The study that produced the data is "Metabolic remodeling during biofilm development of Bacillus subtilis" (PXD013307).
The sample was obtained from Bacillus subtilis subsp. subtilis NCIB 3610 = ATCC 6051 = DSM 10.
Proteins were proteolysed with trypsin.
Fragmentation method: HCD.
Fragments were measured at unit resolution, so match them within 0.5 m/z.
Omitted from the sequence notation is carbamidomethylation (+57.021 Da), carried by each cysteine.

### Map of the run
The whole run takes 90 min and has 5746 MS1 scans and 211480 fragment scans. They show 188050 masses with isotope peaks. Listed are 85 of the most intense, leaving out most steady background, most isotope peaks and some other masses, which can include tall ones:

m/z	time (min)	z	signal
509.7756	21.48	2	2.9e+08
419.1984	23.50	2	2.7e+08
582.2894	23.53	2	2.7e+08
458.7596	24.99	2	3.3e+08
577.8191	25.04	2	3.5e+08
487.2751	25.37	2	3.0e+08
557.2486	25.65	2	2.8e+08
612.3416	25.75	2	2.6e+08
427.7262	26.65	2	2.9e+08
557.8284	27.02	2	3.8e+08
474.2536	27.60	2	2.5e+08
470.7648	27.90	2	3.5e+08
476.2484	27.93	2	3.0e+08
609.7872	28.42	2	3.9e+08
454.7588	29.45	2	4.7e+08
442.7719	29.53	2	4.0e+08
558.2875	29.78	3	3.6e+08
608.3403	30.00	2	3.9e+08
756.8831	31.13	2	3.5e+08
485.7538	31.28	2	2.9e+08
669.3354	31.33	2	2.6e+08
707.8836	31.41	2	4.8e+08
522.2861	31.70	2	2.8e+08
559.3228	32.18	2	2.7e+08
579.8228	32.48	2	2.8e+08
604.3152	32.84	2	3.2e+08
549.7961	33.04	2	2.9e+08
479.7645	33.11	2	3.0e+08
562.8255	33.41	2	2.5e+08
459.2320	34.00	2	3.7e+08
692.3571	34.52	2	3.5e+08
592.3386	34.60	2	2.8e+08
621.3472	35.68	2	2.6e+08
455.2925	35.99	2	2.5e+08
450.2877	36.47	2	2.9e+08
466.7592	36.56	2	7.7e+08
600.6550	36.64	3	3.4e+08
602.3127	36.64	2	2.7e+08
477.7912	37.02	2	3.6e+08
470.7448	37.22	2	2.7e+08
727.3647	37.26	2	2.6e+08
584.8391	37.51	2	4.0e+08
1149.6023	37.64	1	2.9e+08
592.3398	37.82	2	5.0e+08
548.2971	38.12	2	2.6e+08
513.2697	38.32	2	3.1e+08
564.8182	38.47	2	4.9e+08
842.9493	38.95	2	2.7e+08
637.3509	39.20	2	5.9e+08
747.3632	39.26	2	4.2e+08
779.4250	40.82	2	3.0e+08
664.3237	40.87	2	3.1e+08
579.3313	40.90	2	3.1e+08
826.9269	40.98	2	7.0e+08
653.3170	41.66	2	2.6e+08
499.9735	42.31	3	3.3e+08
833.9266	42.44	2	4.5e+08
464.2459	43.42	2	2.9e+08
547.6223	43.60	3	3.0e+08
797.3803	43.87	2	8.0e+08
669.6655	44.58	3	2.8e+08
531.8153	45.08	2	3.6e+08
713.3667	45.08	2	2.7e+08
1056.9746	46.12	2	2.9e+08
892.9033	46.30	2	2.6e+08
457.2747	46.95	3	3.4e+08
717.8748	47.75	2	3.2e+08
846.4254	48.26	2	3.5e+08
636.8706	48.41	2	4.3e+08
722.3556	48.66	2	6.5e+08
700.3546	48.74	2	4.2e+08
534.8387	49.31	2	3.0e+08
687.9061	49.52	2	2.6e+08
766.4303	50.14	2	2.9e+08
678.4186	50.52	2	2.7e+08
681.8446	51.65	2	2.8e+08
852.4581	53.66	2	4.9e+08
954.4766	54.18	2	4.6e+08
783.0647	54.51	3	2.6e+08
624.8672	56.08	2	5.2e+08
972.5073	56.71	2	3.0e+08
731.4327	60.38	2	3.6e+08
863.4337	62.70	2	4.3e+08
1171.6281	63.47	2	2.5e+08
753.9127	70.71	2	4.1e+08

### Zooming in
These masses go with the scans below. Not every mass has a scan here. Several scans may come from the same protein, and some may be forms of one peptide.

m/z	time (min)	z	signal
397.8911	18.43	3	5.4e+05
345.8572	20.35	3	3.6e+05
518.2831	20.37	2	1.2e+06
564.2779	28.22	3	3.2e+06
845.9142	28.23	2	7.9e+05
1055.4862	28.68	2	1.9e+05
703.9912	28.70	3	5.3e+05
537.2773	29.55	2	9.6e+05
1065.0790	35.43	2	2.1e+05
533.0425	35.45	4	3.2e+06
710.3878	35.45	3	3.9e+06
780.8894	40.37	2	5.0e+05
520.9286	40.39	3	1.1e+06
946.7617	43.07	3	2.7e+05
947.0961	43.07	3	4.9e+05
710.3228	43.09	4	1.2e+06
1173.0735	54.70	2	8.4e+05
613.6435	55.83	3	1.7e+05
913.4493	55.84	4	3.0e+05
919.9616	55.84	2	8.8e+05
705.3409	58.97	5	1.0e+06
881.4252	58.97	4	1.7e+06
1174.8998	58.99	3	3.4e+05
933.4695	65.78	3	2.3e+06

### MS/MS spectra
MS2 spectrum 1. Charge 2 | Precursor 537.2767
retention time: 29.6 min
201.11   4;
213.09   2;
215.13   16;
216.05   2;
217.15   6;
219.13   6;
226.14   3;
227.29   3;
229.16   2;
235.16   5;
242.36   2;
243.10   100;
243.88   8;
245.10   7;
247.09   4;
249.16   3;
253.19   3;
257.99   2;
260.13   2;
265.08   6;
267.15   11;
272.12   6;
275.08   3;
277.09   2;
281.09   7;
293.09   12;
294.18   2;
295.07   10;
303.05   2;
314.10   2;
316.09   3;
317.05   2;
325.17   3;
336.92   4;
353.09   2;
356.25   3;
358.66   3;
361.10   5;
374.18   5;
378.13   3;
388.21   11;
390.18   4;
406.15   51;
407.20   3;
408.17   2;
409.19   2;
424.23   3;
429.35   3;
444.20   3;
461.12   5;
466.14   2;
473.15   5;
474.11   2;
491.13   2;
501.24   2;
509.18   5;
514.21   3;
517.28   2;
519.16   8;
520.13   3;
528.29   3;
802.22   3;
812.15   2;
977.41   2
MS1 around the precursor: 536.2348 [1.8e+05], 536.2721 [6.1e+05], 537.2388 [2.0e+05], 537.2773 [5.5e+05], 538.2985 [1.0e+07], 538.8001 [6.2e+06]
Ranked matches: unidentified

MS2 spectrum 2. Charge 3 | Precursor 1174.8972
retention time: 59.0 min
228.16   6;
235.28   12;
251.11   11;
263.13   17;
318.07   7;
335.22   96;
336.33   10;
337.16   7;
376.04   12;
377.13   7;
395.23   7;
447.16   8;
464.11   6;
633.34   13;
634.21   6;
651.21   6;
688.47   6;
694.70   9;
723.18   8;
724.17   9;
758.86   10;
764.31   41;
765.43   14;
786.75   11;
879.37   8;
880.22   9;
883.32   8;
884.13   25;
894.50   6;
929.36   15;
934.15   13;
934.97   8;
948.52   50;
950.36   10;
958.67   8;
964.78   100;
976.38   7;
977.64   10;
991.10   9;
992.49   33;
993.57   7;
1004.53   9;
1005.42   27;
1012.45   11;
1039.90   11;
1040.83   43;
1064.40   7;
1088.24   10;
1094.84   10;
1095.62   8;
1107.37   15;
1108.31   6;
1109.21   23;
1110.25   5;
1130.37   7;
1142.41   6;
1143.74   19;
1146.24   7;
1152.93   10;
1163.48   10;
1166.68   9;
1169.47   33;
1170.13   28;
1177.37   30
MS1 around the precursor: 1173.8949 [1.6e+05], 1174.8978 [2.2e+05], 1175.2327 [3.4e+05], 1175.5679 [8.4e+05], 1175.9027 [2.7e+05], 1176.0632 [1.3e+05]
Ranked matches: {"VYLAADPDREGEAIAWHLAHSLDLDLNSDCR": "confident, 99%"}
Protein: DNA topoisomerase 1 (topA, P39814)
Peak annotations: {"335.22": "y2+", "764.31": "y6+", "992.49": "y8+", "263.13": "b2+", "1107.37": "y9+", "765.43": "y6+ isotope", "633.34": "b6+", "1012.45": "y17++", "786.75": "b15++", "1039.90": "b19++", "1004.53": "b18++", "879.37": "y7+", "883.32": "y15++", "447.16": "b4+", "318.07": "y2-NH3+", "976.38": "y16++", "993.57": "y8+ isotope", "651.21": "y5+", "1108.31": "y9+ isotope"}

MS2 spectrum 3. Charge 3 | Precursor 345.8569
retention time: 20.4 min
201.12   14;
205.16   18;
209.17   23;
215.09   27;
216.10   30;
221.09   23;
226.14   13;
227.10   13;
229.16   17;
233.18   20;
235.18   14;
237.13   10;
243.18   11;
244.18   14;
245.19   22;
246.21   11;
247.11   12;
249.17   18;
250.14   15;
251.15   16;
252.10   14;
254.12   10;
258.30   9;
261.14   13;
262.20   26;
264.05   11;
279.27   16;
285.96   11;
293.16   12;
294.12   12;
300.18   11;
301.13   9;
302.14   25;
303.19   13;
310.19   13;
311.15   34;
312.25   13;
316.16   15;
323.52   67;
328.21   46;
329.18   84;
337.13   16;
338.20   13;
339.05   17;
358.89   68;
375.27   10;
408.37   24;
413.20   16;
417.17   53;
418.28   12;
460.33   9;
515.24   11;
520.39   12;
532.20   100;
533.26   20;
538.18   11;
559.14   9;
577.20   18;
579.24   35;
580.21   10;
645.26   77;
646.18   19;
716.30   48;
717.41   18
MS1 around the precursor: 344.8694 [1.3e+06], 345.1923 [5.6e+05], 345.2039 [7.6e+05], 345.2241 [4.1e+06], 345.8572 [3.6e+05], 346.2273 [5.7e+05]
Ranked matches: {"GYVALDNKR": "confident, 99%"}
Protein: DNA topoisomerase 1 (topA, P39814)
Peak annotations: {"532.20": "y4+", "645.26": "y5+", "358.89": "y6++", "323.52": "y5++", "417.17": "y3+", "716.30": "y6+", "408.37": "y7++", "221.09": "b2+", "533.26": "y4+ isotope", "646.18": "y5+ isotope", "717.41": "y6+ isotope", "310.19": "b6++", "418.28": "y3+ isotope"}

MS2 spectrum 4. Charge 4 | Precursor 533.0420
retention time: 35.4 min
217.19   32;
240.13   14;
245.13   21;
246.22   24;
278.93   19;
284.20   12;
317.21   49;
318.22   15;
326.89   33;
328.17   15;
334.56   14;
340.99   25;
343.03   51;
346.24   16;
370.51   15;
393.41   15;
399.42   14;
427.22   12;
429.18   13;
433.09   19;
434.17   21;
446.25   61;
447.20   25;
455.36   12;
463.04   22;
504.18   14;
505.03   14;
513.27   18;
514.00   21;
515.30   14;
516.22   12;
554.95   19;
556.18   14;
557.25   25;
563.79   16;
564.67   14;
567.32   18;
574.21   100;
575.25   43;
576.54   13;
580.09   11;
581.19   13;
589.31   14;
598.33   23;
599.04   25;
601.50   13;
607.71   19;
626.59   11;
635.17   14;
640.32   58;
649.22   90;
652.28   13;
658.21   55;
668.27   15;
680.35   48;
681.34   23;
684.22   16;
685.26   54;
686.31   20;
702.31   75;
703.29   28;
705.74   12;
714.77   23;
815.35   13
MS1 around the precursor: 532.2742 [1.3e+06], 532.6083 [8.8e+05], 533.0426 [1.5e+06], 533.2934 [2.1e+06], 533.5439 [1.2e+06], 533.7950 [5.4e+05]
Ranked matches: {"KRNPALPFTTSTLQQEAAR": "confident, 99%"}
Protein: DNA topoisomerase 1 (topA, P39814)
Peak annotations: {"574.21": "y5+", "702.31": "y6+", "446.25": "y4+", "658.21": "b12++", "317.21": "y3+", "680.35": "b6+", "575.25": "y5+ isotope", "703.29": "y6+ isotope", "557.25": "y5-NH3+", "447.20": "y4+ isotope", "246.22": "y2+", "681.34": "b6+ isotope", "513.27": "b9++", "567.32": "b5+", "563.79": "b10++", "429.18": "y4-NH3+", "815.35": "y7+", "284.20": "b5++"}

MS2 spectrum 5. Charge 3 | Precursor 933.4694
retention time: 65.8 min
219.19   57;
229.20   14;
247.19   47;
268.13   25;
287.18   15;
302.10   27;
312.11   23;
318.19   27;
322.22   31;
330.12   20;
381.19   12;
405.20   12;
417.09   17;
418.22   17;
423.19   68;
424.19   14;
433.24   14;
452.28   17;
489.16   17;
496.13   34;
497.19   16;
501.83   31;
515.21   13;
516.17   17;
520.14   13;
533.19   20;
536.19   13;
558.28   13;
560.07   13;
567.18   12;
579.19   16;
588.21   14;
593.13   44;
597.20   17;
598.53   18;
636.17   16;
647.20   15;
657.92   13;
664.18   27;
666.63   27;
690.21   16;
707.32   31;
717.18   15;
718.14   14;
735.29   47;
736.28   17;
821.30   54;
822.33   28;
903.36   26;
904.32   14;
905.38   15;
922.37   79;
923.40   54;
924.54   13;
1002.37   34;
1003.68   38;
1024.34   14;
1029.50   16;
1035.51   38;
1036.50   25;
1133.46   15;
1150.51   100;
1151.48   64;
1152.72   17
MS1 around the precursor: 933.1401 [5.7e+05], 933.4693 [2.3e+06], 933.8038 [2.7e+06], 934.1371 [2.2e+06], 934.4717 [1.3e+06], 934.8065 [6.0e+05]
Ranked matches: {"FVASQMAPAVLDTMSVDLTNNGLTFR": "confident, 99%"}
Protein: DNA topoisomerase 1 (topA, P39814)
Peak annotations: {"1150.51": "y10+", "922.37": "y8+", "423.19": "y3+", "1151.48": "y10+ isotope", "219.19": "a2+", "821.30": "y7+", "923.40": "y8+ isotope", "247.19": "b2+", "735.29": "b7+", "593.13": "y5+", "1035.51": "y9+", "1002.37": "b10+", "501.83": "b10++", "707.32": "y6+", "322.22": "y2+", "822.33": "y7+ isotope", "664.18": "b6+", "318.19": "b3+", "903.36": "b9+", "1036.50": "y9+ isotope", "533.19": "b5+", "736.28": "b7+ isotope", "516.17": "b5-NH3+", "647.20": "b6-NH3+", "1133.46": "y21++ or y10-NH3+", "905.38": "y8-NH3+", "904.32": "b9+ isotope", "424.19": "y3+ isotope", "536.19": "y4+", "515.21": "b5-H2O+", "405.20": "b4+ or y3-H2O+"}

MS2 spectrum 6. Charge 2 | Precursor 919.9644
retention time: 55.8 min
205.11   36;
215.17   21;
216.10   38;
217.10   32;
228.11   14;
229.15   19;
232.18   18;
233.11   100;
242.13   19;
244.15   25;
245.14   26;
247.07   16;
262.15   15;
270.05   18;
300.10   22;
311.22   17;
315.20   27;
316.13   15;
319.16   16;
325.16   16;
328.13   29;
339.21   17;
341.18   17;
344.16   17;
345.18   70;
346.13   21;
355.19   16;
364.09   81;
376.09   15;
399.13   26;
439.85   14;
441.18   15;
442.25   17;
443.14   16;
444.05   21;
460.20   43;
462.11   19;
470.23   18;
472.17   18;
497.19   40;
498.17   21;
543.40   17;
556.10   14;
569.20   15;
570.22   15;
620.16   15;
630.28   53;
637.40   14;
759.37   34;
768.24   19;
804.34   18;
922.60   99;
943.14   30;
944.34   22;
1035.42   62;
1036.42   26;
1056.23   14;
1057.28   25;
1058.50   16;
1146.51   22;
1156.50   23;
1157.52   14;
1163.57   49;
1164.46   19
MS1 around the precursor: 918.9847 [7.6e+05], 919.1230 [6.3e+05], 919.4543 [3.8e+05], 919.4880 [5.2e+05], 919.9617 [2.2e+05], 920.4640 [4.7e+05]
Ranked matches: {"TMMIAQQLYEGIDLGR": "confident, 99%"}
Protein: DNA topoisomerase 1 (topA, P39814)
Peak annotations: {"233.11": "b2+", "922.60": "y8+", "364.09": "b3+", "345.18": "y3+", "1035.42": "y9+", "630.28": "y6+", "1163.57": "y10+", "460.20": "y4+", "205.11": "a2+", "759.37": "y7+", "328.13": "y3-NH3+", "1036.42": "y9+ isotope", "1146.51": "y10-NH3+", "215.17": "y2-NH3+ or b2-H2O+", "1164.46": "y10+ isotope", "232.18": "y2+", "804.34": "b7+", "442.25": "y4-H2O+"}

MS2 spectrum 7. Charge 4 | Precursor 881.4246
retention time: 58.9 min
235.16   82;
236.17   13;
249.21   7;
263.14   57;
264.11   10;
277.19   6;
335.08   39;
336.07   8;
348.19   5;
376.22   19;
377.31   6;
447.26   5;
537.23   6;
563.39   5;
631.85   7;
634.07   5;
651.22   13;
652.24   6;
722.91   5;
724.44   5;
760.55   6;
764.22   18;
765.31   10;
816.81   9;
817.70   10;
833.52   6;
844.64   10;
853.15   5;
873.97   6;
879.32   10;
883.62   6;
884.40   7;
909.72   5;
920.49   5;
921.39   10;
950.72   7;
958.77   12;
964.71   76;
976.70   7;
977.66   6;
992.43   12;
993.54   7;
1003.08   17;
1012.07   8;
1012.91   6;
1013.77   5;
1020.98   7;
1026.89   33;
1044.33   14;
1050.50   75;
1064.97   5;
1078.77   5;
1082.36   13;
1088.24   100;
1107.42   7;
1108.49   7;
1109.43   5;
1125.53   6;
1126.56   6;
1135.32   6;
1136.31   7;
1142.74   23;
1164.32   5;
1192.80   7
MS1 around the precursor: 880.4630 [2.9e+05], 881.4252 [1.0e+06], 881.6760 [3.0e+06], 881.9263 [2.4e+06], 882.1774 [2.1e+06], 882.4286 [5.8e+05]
Same neutral mass as scan 2, at another charge and at about the same time. Shared peaks include that scan's y2+, y5+, y6+, y7+, y8+, y9+, y15++ and y17++.
Ranked matches: {"VYLAADPDREGEAIAWHLAHSLDLDLNSDCR": "confident, 99%"}
Protein: DNA topoisomerase 1 (topA, P39814)
Peak annotations: {"235.16": "a2+", "263.14": "b2+", "335.08": "y2+", "376.22": "b3+", "764.22": "y6+", "651.22": "y5+", "992.43": "y8+", "879.32": "y7+", "844.64": "b23+++", "765.31": "y6+ isotope", "1012.07": "y17++", "993.54": "y8+ isotope", "1108.49": "b20++", "1107.42": "y9+", "537.23": "y4+", "652.24": "y5+ isotope", "377.31": "b3+ isotope", "883.62": "y15++", "348.19": "a3+", "447.26": "b4+", "722.91": "y12++"}

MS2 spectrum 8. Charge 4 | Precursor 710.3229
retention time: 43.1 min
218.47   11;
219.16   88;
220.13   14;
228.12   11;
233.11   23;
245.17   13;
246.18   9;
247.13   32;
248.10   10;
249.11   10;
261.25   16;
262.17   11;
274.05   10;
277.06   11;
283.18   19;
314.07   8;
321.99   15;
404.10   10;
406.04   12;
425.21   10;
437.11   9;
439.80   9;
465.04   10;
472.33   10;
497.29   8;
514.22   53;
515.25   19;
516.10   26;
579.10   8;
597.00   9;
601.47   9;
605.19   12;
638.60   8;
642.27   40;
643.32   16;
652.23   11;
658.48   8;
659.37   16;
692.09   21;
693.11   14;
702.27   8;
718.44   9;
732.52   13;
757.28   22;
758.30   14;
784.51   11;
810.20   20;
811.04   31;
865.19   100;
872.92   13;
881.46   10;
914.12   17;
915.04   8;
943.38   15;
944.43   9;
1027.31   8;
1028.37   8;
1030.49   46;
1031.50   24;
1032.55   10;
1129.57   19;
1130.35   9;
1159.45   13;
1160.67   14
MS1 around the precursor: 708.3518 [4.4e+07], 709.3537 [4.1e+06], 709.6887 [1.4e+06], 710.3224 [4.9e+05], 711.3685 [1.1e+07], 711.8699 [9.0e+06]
Ranked matches: {"VFYGCDRYPDCEFVSWDKPIER": "probable, 90%"}
Protein: DNA topoisomerase 1 (topA, P39814)
Peak annotations: {"219.16": "a2+", "514.22": "y4+", "1030.49": "y8+", "642.27": "y5+", "247.13": "b2+", "1031.50": "y8+ isotope", "757.28": "y6+", "1129.57": "y9+", "515.25": "y4+ isotope", "643.32": "y5+ isotope", "943.38": "y7+", "472.33": "y7++", "944.43": "y7+ isotope", "497.29": "y4-NH3+"}

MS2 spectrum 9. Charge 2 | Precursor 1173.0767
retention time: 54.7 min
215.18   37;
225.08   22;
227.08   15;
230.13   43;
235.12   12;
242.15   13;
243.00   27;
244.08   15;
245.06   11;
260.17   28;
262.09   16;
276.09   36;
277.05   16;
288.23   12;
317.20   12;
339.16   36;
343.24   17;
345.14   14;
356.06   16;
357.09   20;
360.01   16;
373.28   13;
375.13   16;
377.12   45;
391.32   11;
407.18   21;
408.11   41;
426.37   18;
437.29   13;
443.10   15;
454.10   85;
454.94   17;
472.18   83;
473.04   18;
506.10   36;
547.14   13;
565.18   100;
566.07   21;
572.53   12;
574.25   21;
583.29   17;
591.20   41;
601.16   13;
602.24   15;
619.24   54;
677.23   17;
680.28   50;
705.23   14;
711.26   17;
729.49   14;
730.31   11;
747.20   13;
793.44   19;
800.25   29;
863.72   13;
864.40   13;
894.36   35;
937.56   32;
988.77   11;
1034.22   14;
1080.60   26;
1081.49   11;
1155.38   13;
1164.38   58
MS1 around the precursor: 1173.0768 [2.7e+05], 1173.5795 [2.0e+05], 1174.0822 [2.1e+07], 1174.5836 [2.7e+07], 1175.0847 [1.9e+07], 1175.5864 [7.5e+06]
Ranked matches: {"EINDFKPEEYWTIDGTFLK": "confident, 99%"}
Protein: DNA topoisomerase 1 (topA, P39814)
Peak annotations: {"565.18": "y5+", "454.10": "b4-H2O+", "472.18": "b4+", "1164.38": "precursor-H2O++", "619.24": "b5+", "680.28": "y6+", "591.20": "a5+", "215.18": "a2+", "339.16": "b3-H2O+", "894.36": "y8+", "937.56": "y15++", "260.17": "y2+", "243.00": "b2+", "1080.60": "y9+", "225.08": "b2-H2O+", "407.18": "y3+", "566.07": "y5+ isotope", "357.09": "b3+", "793.44": "y7+", "473.04": "b4+ isotope", "454.94": "b4-H2O+ isotope", "602.24": "b5-NH3+", "601.16": "b5-H2O+", "747.20": "b6+", "242.15": "y2-H2O+", "1081.49": "y9+ isotope"}

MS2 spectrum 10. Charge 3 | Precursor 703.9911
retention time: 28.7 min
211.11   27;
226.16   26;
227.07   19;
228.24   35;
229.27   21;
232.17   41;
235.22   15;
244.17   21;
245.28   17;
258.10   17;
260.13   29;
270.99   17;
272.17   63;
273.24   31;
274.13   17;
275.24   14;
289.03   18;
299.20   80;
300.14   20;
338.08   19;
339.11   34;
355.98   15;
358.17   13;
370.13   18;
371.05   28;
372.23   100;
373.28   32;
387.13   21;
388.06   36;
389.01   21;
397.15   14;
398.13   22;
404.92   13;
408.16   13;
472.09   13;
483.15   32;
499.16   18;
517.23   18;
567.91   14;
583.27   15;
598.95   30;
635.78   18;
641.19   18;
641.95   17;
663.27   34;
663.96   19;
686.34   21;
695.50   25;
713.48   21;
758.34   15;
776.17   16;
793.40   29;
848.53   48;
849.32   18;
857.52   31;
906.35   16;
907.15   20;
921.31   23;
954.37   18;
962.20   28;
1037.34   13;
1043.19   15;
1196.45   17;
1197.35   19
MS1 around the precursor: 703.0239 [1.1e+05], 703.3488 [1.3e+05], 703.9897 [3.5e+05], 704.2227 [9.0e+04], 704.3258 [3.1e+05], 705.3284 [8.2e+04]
Ranked matches: {"GIQVQCVECDYKEEPQK": "confident, 99%"}
Protein: DNA topoisomerase 1 (topA, P39814)
Peak annotations: {"372.23": "y3+", "299.20": "b3+", "663.27": "y10++", "373.28": "y3+ isotope", "598.95": "y9++", "398.13": "b4+", "686.34": "b6+", "1196.45": "y9+", "258.10": "y2-NH3+", "906.35": "y14++", "758.34": "y6+"}

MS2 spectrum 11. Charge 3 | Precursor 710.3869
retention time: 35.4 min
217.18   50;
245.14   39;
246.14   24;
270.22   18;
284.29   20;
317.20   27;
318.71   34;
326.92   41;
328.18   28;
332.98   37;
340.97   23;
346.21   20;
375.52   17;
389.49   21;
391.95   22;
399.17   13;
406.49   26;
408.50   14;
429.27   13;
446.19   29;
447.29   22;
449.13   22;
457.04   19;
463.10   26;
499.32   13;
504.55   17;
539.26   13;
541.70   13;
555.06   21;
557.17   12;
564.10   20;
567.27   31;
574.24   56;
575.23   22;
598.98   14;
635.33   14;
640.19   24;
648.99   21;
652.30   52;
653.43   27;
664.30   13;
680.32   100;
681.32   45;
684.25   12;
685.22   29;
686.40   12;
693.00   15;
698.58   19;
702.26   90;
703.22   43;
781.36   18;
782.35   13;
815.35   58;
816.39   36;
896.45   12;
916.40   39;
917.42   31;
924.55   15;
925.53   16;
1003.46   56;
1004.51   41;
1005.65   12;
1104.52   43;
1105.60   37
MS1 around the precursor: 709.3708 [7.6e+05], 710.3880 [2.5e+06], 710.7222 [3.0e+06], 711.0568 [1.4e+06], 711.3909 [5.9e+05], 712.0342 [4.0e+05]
Same neutral mass as scan 4, at another charge and at about the same time. Recurring here: scan 4's b6+, b10++, y2+, y3+, y4+, y5+, y6+ and y7+.
Ranked matches: {"KRNPALPFTTSTLQQEAAR": "confident, 99%"}
Protein: DNA topoisomerase 1 (topA, P39814)
Peak annotations: {"680.32": "b6+", "702.26": "y6+", "815.35": "y7+", "574.24": "y5+", "1003.46": "y9+", "681.32": "b6+ isotope", "703.22": "y6+ isotope", "1104.52": "y10+", "1004.51": "y9+ isotope", "916.40": "y8+", "1105.60": "y10+ isotope", "816.39": "y7+ isotope", "567.27": "b5+", "685.22": "y6-NH3+", "446.19": "y4+", "317.20": "y3+", "246.14": "y2+", "575.23": "y5+ isotope", "648.99": "b12-H2O++", "284.29": "b5++", "564.10": "b10++", "924.55": "b8+", "539.26": "a5+", "399.17": "b3+", "896.45": "a8+", "684.25": "y6-H2O+", "557.17": "y5-NH3+", "686.40": "y6-NH3+ isotope"}

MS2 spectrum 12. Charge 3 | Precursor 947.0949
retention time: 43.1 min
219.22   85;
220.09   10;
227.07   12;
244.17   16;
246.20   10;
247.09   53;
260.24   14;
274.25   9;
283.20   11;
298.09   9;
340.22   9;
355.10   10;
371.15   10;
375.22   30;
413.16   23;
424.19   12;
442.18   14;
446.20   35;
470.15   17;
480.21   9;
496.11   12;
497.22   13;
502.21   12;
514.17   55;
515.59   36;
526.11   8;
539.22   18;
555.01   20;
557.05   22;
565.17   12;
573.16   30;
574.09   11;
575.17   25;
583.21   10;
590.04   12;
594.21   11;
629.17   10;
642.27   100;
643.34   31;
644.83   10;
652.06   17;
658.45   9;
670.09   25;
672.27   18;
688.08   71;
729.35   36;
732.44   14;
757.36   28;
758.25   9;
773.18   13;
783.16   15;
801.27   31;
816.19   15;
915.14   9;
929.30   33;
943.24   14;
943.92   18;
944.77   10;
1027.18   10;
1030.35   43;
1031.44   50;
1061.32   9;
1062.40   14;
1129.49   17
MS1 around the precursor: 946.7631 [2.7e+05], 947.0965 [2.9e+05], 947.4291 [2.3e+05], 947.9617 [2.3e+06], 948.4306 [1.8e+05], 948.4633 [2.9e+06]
Ranked matches: {"VFYGCDRYPDCEFVSWDKPIER via the M+1 peak": "probable, 90%"}
Protein: DNA topoisomerase 1 (topA, P39814)
Peak annotations: {"642.27": "y5+", "219.22": "a2+", "514.17": "y4+", "247.09": "b2+", "1030.35": "y8+", "643.34": "y5+ isotope", "757.36": "y6+", "1129.49": "y9+", "497.22": "y4-NH3+", "758.25": "y6+ isotope", "1061.32": "b8+"}

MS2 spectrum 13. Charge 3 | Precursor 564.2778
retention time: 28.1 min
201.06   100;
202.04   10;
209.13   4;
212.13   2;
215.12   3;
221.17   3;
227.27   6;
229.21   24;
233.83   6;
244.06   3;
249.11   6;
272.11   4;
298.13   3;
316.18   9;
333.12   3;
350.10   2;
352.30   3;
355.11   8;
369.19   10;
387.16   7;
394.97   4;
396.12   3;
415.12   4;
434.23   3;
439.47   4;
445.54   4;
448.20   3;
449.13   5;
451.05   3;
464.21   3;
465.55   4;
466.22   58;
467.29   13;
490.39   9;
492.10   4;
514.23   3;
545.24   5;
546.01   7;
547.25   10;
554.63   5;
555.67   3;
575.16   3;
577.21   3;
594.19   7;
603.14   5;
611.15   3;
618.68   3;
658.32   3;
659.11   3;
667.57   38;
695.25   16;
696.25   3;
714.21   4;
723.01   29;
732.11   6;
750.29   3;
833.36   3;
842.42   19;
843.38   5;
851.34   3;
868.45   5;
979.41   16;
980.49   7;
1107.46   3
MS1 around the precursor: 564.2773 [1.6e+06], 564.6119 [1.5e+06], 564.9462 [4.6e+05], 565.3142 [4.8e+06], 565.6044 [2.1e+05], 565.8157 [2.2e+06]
Ranked matches: {"DIEPEQHFTQPPPR": "confident, 99%"}
Protein: DNA topoisomerase 1 (topA, P39814)
Peak annotations: {"201.06": "a2+", "466.22": "y4+", "667.57": "y11++", "723.01": "y12-H2O++", "229.21": "b2+", "842.42": "y7+", "979.41": "y8+", "695.25": "y6+", "467.29": "y4+ isotope", "369.19": "y3+", "490.39": "y8++", "594.19": "y5+", "980.49": "y8+ isotope", "843.38": "y7+ isotope", "272.11": "y2+", "448.20": "y4-H2O+", "696.25": "y6+ isotope", "1107.46": "y9+"}

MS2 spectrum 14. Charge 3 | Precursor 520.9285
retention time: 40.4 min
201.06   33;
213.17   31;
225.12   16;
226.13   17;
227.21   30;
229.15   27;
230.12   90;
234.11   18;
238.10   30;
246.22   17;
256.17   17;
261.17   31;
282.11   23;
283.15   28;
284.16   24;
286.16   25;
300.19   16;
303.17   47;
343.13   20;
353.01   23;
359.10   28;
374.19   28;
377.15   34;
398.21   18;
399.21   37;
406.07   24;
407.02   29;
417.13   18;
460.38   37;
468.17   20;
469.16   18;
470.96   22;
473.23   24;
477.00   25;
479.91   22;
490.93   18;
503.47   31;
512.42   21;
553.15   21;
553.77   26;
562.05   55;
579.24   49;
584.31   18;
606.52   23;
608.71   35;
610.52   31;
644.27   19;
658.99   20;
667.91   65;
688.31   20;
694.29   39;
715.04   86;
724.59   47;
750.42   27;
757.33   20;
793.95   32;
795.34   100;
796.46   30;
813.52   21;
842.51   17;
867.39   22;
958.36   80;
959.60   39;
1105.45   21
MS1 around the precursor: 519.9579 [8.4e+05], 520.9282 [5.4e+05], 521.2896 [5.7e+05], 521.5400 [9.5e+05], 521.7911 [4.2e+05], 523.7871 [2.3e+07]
Ranked matches: {"IIDNFYTDFEKR": "confident, 99%"}
Protein: DNA topoisomerase 1 (topA, P39814)
Peak annotations: {"795.34": "y6+", "958.36": "y7+", "667.91": "y10++", "579.24": "y4+", "724.59": "y11++", "303.17": "y2+", "694.29": "y5+", "610.52": "y9++", "796.46": "y6+ isotope", "227.21": "b2+", "553.77": "y8++", "286.16": "y2-NH3+", "867.39": "b7+", "479.91": "y7++", "1105.45": "y8+", "398.21": "y6++"}

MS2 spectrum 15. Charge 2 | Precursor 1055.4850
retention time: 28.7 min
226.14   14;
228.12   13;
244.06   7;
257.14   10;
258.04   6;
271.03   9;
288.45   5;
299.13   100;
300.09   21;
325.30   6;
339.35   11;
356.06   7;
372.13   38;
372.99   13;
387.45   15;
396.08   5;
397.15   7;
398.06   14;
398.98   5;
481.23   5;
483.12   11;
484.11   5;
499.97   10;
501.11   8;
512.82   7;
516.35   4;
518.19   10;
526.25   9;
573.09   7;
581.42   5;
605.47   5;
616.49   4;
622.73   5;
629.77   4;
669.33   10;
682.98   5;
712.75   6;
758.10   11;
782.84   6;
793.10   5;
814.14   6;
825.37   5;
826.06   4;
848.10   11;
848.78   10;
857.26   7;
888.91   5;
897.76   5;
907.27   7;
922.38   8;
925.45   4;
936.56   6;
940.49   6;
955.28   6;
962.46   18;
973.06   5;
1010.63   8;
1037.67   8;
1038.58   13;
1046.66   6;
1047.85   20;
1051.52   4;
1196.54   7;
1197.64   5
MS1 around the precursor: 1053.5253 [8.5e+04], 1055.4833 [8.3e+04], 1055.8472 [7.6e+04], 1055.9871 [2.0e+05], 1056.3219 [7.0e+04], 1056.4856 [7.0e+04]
Same neutral mass as scan 10, at another charge and at about the same time. Recurring here: that scan's b3+, b4+, y3+, y6+ and y9+.
Ranked matches: {"GIQVQCVECDYKEEPQK": "confident, 99%"}
Protein: DNA topoisomerase 1 (topA, P39814)
Peak annotations: {"299.13": "b3+", "372.13": "y3+", "398.06": "b4+", "372.99": "y3+ isotope", "483.12": "y4-H2O+", "758.10": "y6+", "669.33": "b6-NH3+", "257.14": "y2-H2O+", "526.25": "b5+", "271.03": "a3+", "1196.54": "y9+", "712.75": "y11++", "1197.64": "y9+ isotope", "398.98": "b4+ isotope"}

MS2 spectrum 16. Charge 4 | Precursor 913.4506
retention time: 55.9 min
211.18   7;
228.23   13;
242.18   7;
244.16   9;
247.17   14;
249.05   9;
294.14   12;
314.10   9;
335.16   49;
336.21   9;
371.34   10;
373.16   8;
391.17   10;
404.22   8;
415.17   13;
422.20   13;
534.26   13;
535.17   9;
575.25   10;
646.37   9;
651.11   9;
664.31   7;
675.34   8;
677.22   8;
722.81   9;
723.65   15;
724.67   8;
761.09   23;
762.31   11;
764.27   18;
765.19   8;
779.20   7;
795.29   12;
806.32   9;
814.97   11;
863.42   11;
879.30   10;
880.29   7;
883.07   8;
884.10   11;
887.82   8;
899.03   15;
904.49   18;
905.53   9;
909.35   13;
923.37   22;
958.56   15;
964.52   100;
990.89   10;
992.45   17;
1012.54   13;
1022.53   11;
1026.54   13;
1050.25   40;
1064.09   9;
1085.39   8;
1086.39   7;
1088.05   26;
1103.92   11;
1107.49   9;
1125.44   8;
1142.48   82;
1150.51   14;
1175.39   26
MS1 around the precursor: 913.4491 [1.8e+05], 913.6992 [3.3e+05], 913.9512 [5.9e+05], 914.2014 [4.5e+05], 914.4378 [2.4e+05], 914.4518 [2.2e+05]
Relative to scan 2, the neutral mass is about 128.10 Da heavier. Recurring here: scan 2's y2+, y5+, y6+, y7+, y8+ and y9+. Shifted by that mass: that scan's b2+ to 391.17 (b3+ here), b4+ to 575.25 (b5+ here).
Ranked matches: {"KVYLAADPDREGEAIAWHLAHSLDLDLNSDCR": "confident, 99%"}
Protein: DNA topoisomerase 1 (topA, P39814)
Peak annotations: {"964.52": "y25+++", "335.16": "y2+", "1050.25": "y28+++", "764.27": "y6+", "992.45": "y8+", "228.23": "b2+", "814.97": "b15++ or y14++", "1103.92": "y19++ or b20++", "575.25": "b5+", "391.17": "b3+", "879.30": "y7+", "1107.49": "y9+", "722.81": "y12++ or b13++", "646.37": "b6+", "651.11": "y5+", "765.19": "y6+ isotope", "373.16": "b3-H2O+", "211.18": "b2-NH3+"}

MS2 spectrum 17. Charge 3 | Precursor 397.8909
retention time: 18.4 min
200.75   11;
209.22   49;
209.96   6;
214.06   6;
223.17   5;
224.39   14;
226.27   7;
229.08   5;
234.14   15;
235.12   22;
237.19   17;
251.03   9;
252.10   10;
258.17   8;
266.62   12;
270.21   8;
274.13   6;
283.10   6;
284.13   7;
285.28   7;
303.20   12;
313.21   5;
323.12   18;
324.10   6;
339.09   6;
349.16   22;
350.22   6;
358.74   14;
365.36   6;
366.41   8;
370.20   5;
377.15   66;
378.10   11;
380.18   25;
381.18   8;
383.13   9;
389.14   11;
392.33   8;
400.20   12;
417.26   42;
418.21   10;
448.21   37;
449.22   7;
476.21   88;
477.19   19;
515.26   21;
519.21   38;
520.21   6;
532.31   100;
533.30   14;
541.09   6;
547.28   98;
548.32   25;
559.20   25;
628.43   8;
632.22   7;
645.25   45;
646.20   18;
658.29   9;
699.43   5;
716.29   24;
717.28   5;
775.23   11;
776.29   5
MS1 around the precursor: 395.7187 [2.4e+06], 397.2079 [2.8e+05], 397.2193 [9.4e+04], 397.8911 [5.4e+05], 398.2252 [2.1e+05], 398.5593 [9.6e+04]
Relative to scan 3, the neutral mass is about 156.10 Da heavier. Shared peaks include scan 3's y3+, y4+, y5+, y5++, y6+ and y6++. Moved by the same mass: that scan's b2+ to 377.15 (b3+ here).
Ranked matches: {"RGYVALDNKR": "confident, 99%"}
Protein: DNA topoisomerase 1 (topA, P39814)
Peak annotations: {"532.31": "y4+", "547.28": "b5+", "476.21": "b4+", "377.15": "b3+", "209.22": "y3++", "645.25": "y5+", "417.26": "y3+", "448.21": "a4+", "548.32": "b5+ isotope", "716.29": "y6+", "349.16": "a3+", "515.26": "y4-NH3+", "477.19": "b4+ isotope", "646.20": "y5+ isotope", "323.12": "y5++", "533.30": "y4+ isotope", "358.74": "y6++", "266.62": "y4++ or y7-H2O+++", "400.20": "y3-NH3+", "303.20": "y2+", "378.10": "b3+ isotope", "418.21": "y3+ isotope", "214.06": "b2+", "274.13": "b5++", "717.28": "y6+ isotope"}

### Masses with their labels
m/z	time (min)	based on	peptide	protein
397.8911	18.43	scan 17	RGYVALDNKR	topA
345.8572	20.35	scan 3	GYVALDNKR	topA
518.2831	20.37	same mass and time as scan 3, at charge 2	GYVALDNKR	topA
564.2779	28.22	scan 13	DIEPEQHFTQPPPR	topA
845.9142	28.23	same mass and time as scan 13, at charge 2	DIEPEQHFTQPPPR	topA
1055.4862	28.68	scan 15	GIQVQCVECDYKEEPQK	topA
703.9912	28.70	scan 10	GIQVQCVECDYKEEPQK	topA
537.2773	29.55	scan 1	unlabelled	-
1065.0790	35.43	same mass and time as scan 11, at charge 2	KRNPALPFTTSTLQQEAAR	topA
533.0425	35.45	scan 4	KRNPALPFTTSTLQQEAAR	topA
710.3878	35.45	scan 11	KRNPALPFTTSTLQQEAAR	topA
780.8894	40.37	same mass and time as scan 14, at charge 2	IIDNFYTDFEKR	topA
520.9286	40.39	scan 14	IIDNFYTDFEKR	topA
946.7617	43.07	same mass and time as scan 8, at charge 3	VFYGCDRYPDCEFVSWDKPIER	topA
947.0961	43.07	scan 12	VFYGCDRYPDCEFVSWDKPIER via the M+1 peak	topA
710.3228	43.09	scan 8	VFYGCDRYPDCEFVSWDKPIER	topA
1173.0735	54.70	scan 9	EINDFKPEEYWTIDGTFLK	topA
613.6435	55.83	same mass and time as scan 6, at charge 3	TMMIAQQLYEGIDLGR	topA
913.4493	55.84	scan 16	KVYLAADPDREGEAIAWHLAHSLDLDLNSDCR	topA
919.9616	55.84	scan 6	TMMIAQQLYEGIDLGR	topA
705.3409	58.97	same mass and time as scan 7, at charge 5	VYLAADPDREGEAIAWHLAHSLDLDLNSDCR	topA
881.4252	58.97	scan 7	VYLAADPDREGEAIAWHLAHSLDLDLNSDCR	topA
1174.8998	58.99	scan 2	VYLAADPDREGEAIAWHLAHSLDLDLNSDCR	topA
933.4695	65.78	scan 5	FVASQMAPAVLDTMSVDLTNNGLTFR	topA

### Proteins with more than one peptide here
- Scans 2, 3, 4, 5, 6, 7, 8, 9, 10, 11, 12, 13, 14, 15, 16 and 17: 12 peptides of DNA topoisomerase 1 (topA, P39814). These scans cover residues 76-107, 181-199, 247-265, 274-289, 378-403, 446-459, 490-499, 546-557, 637-658 and 675-691 of its 691 residues.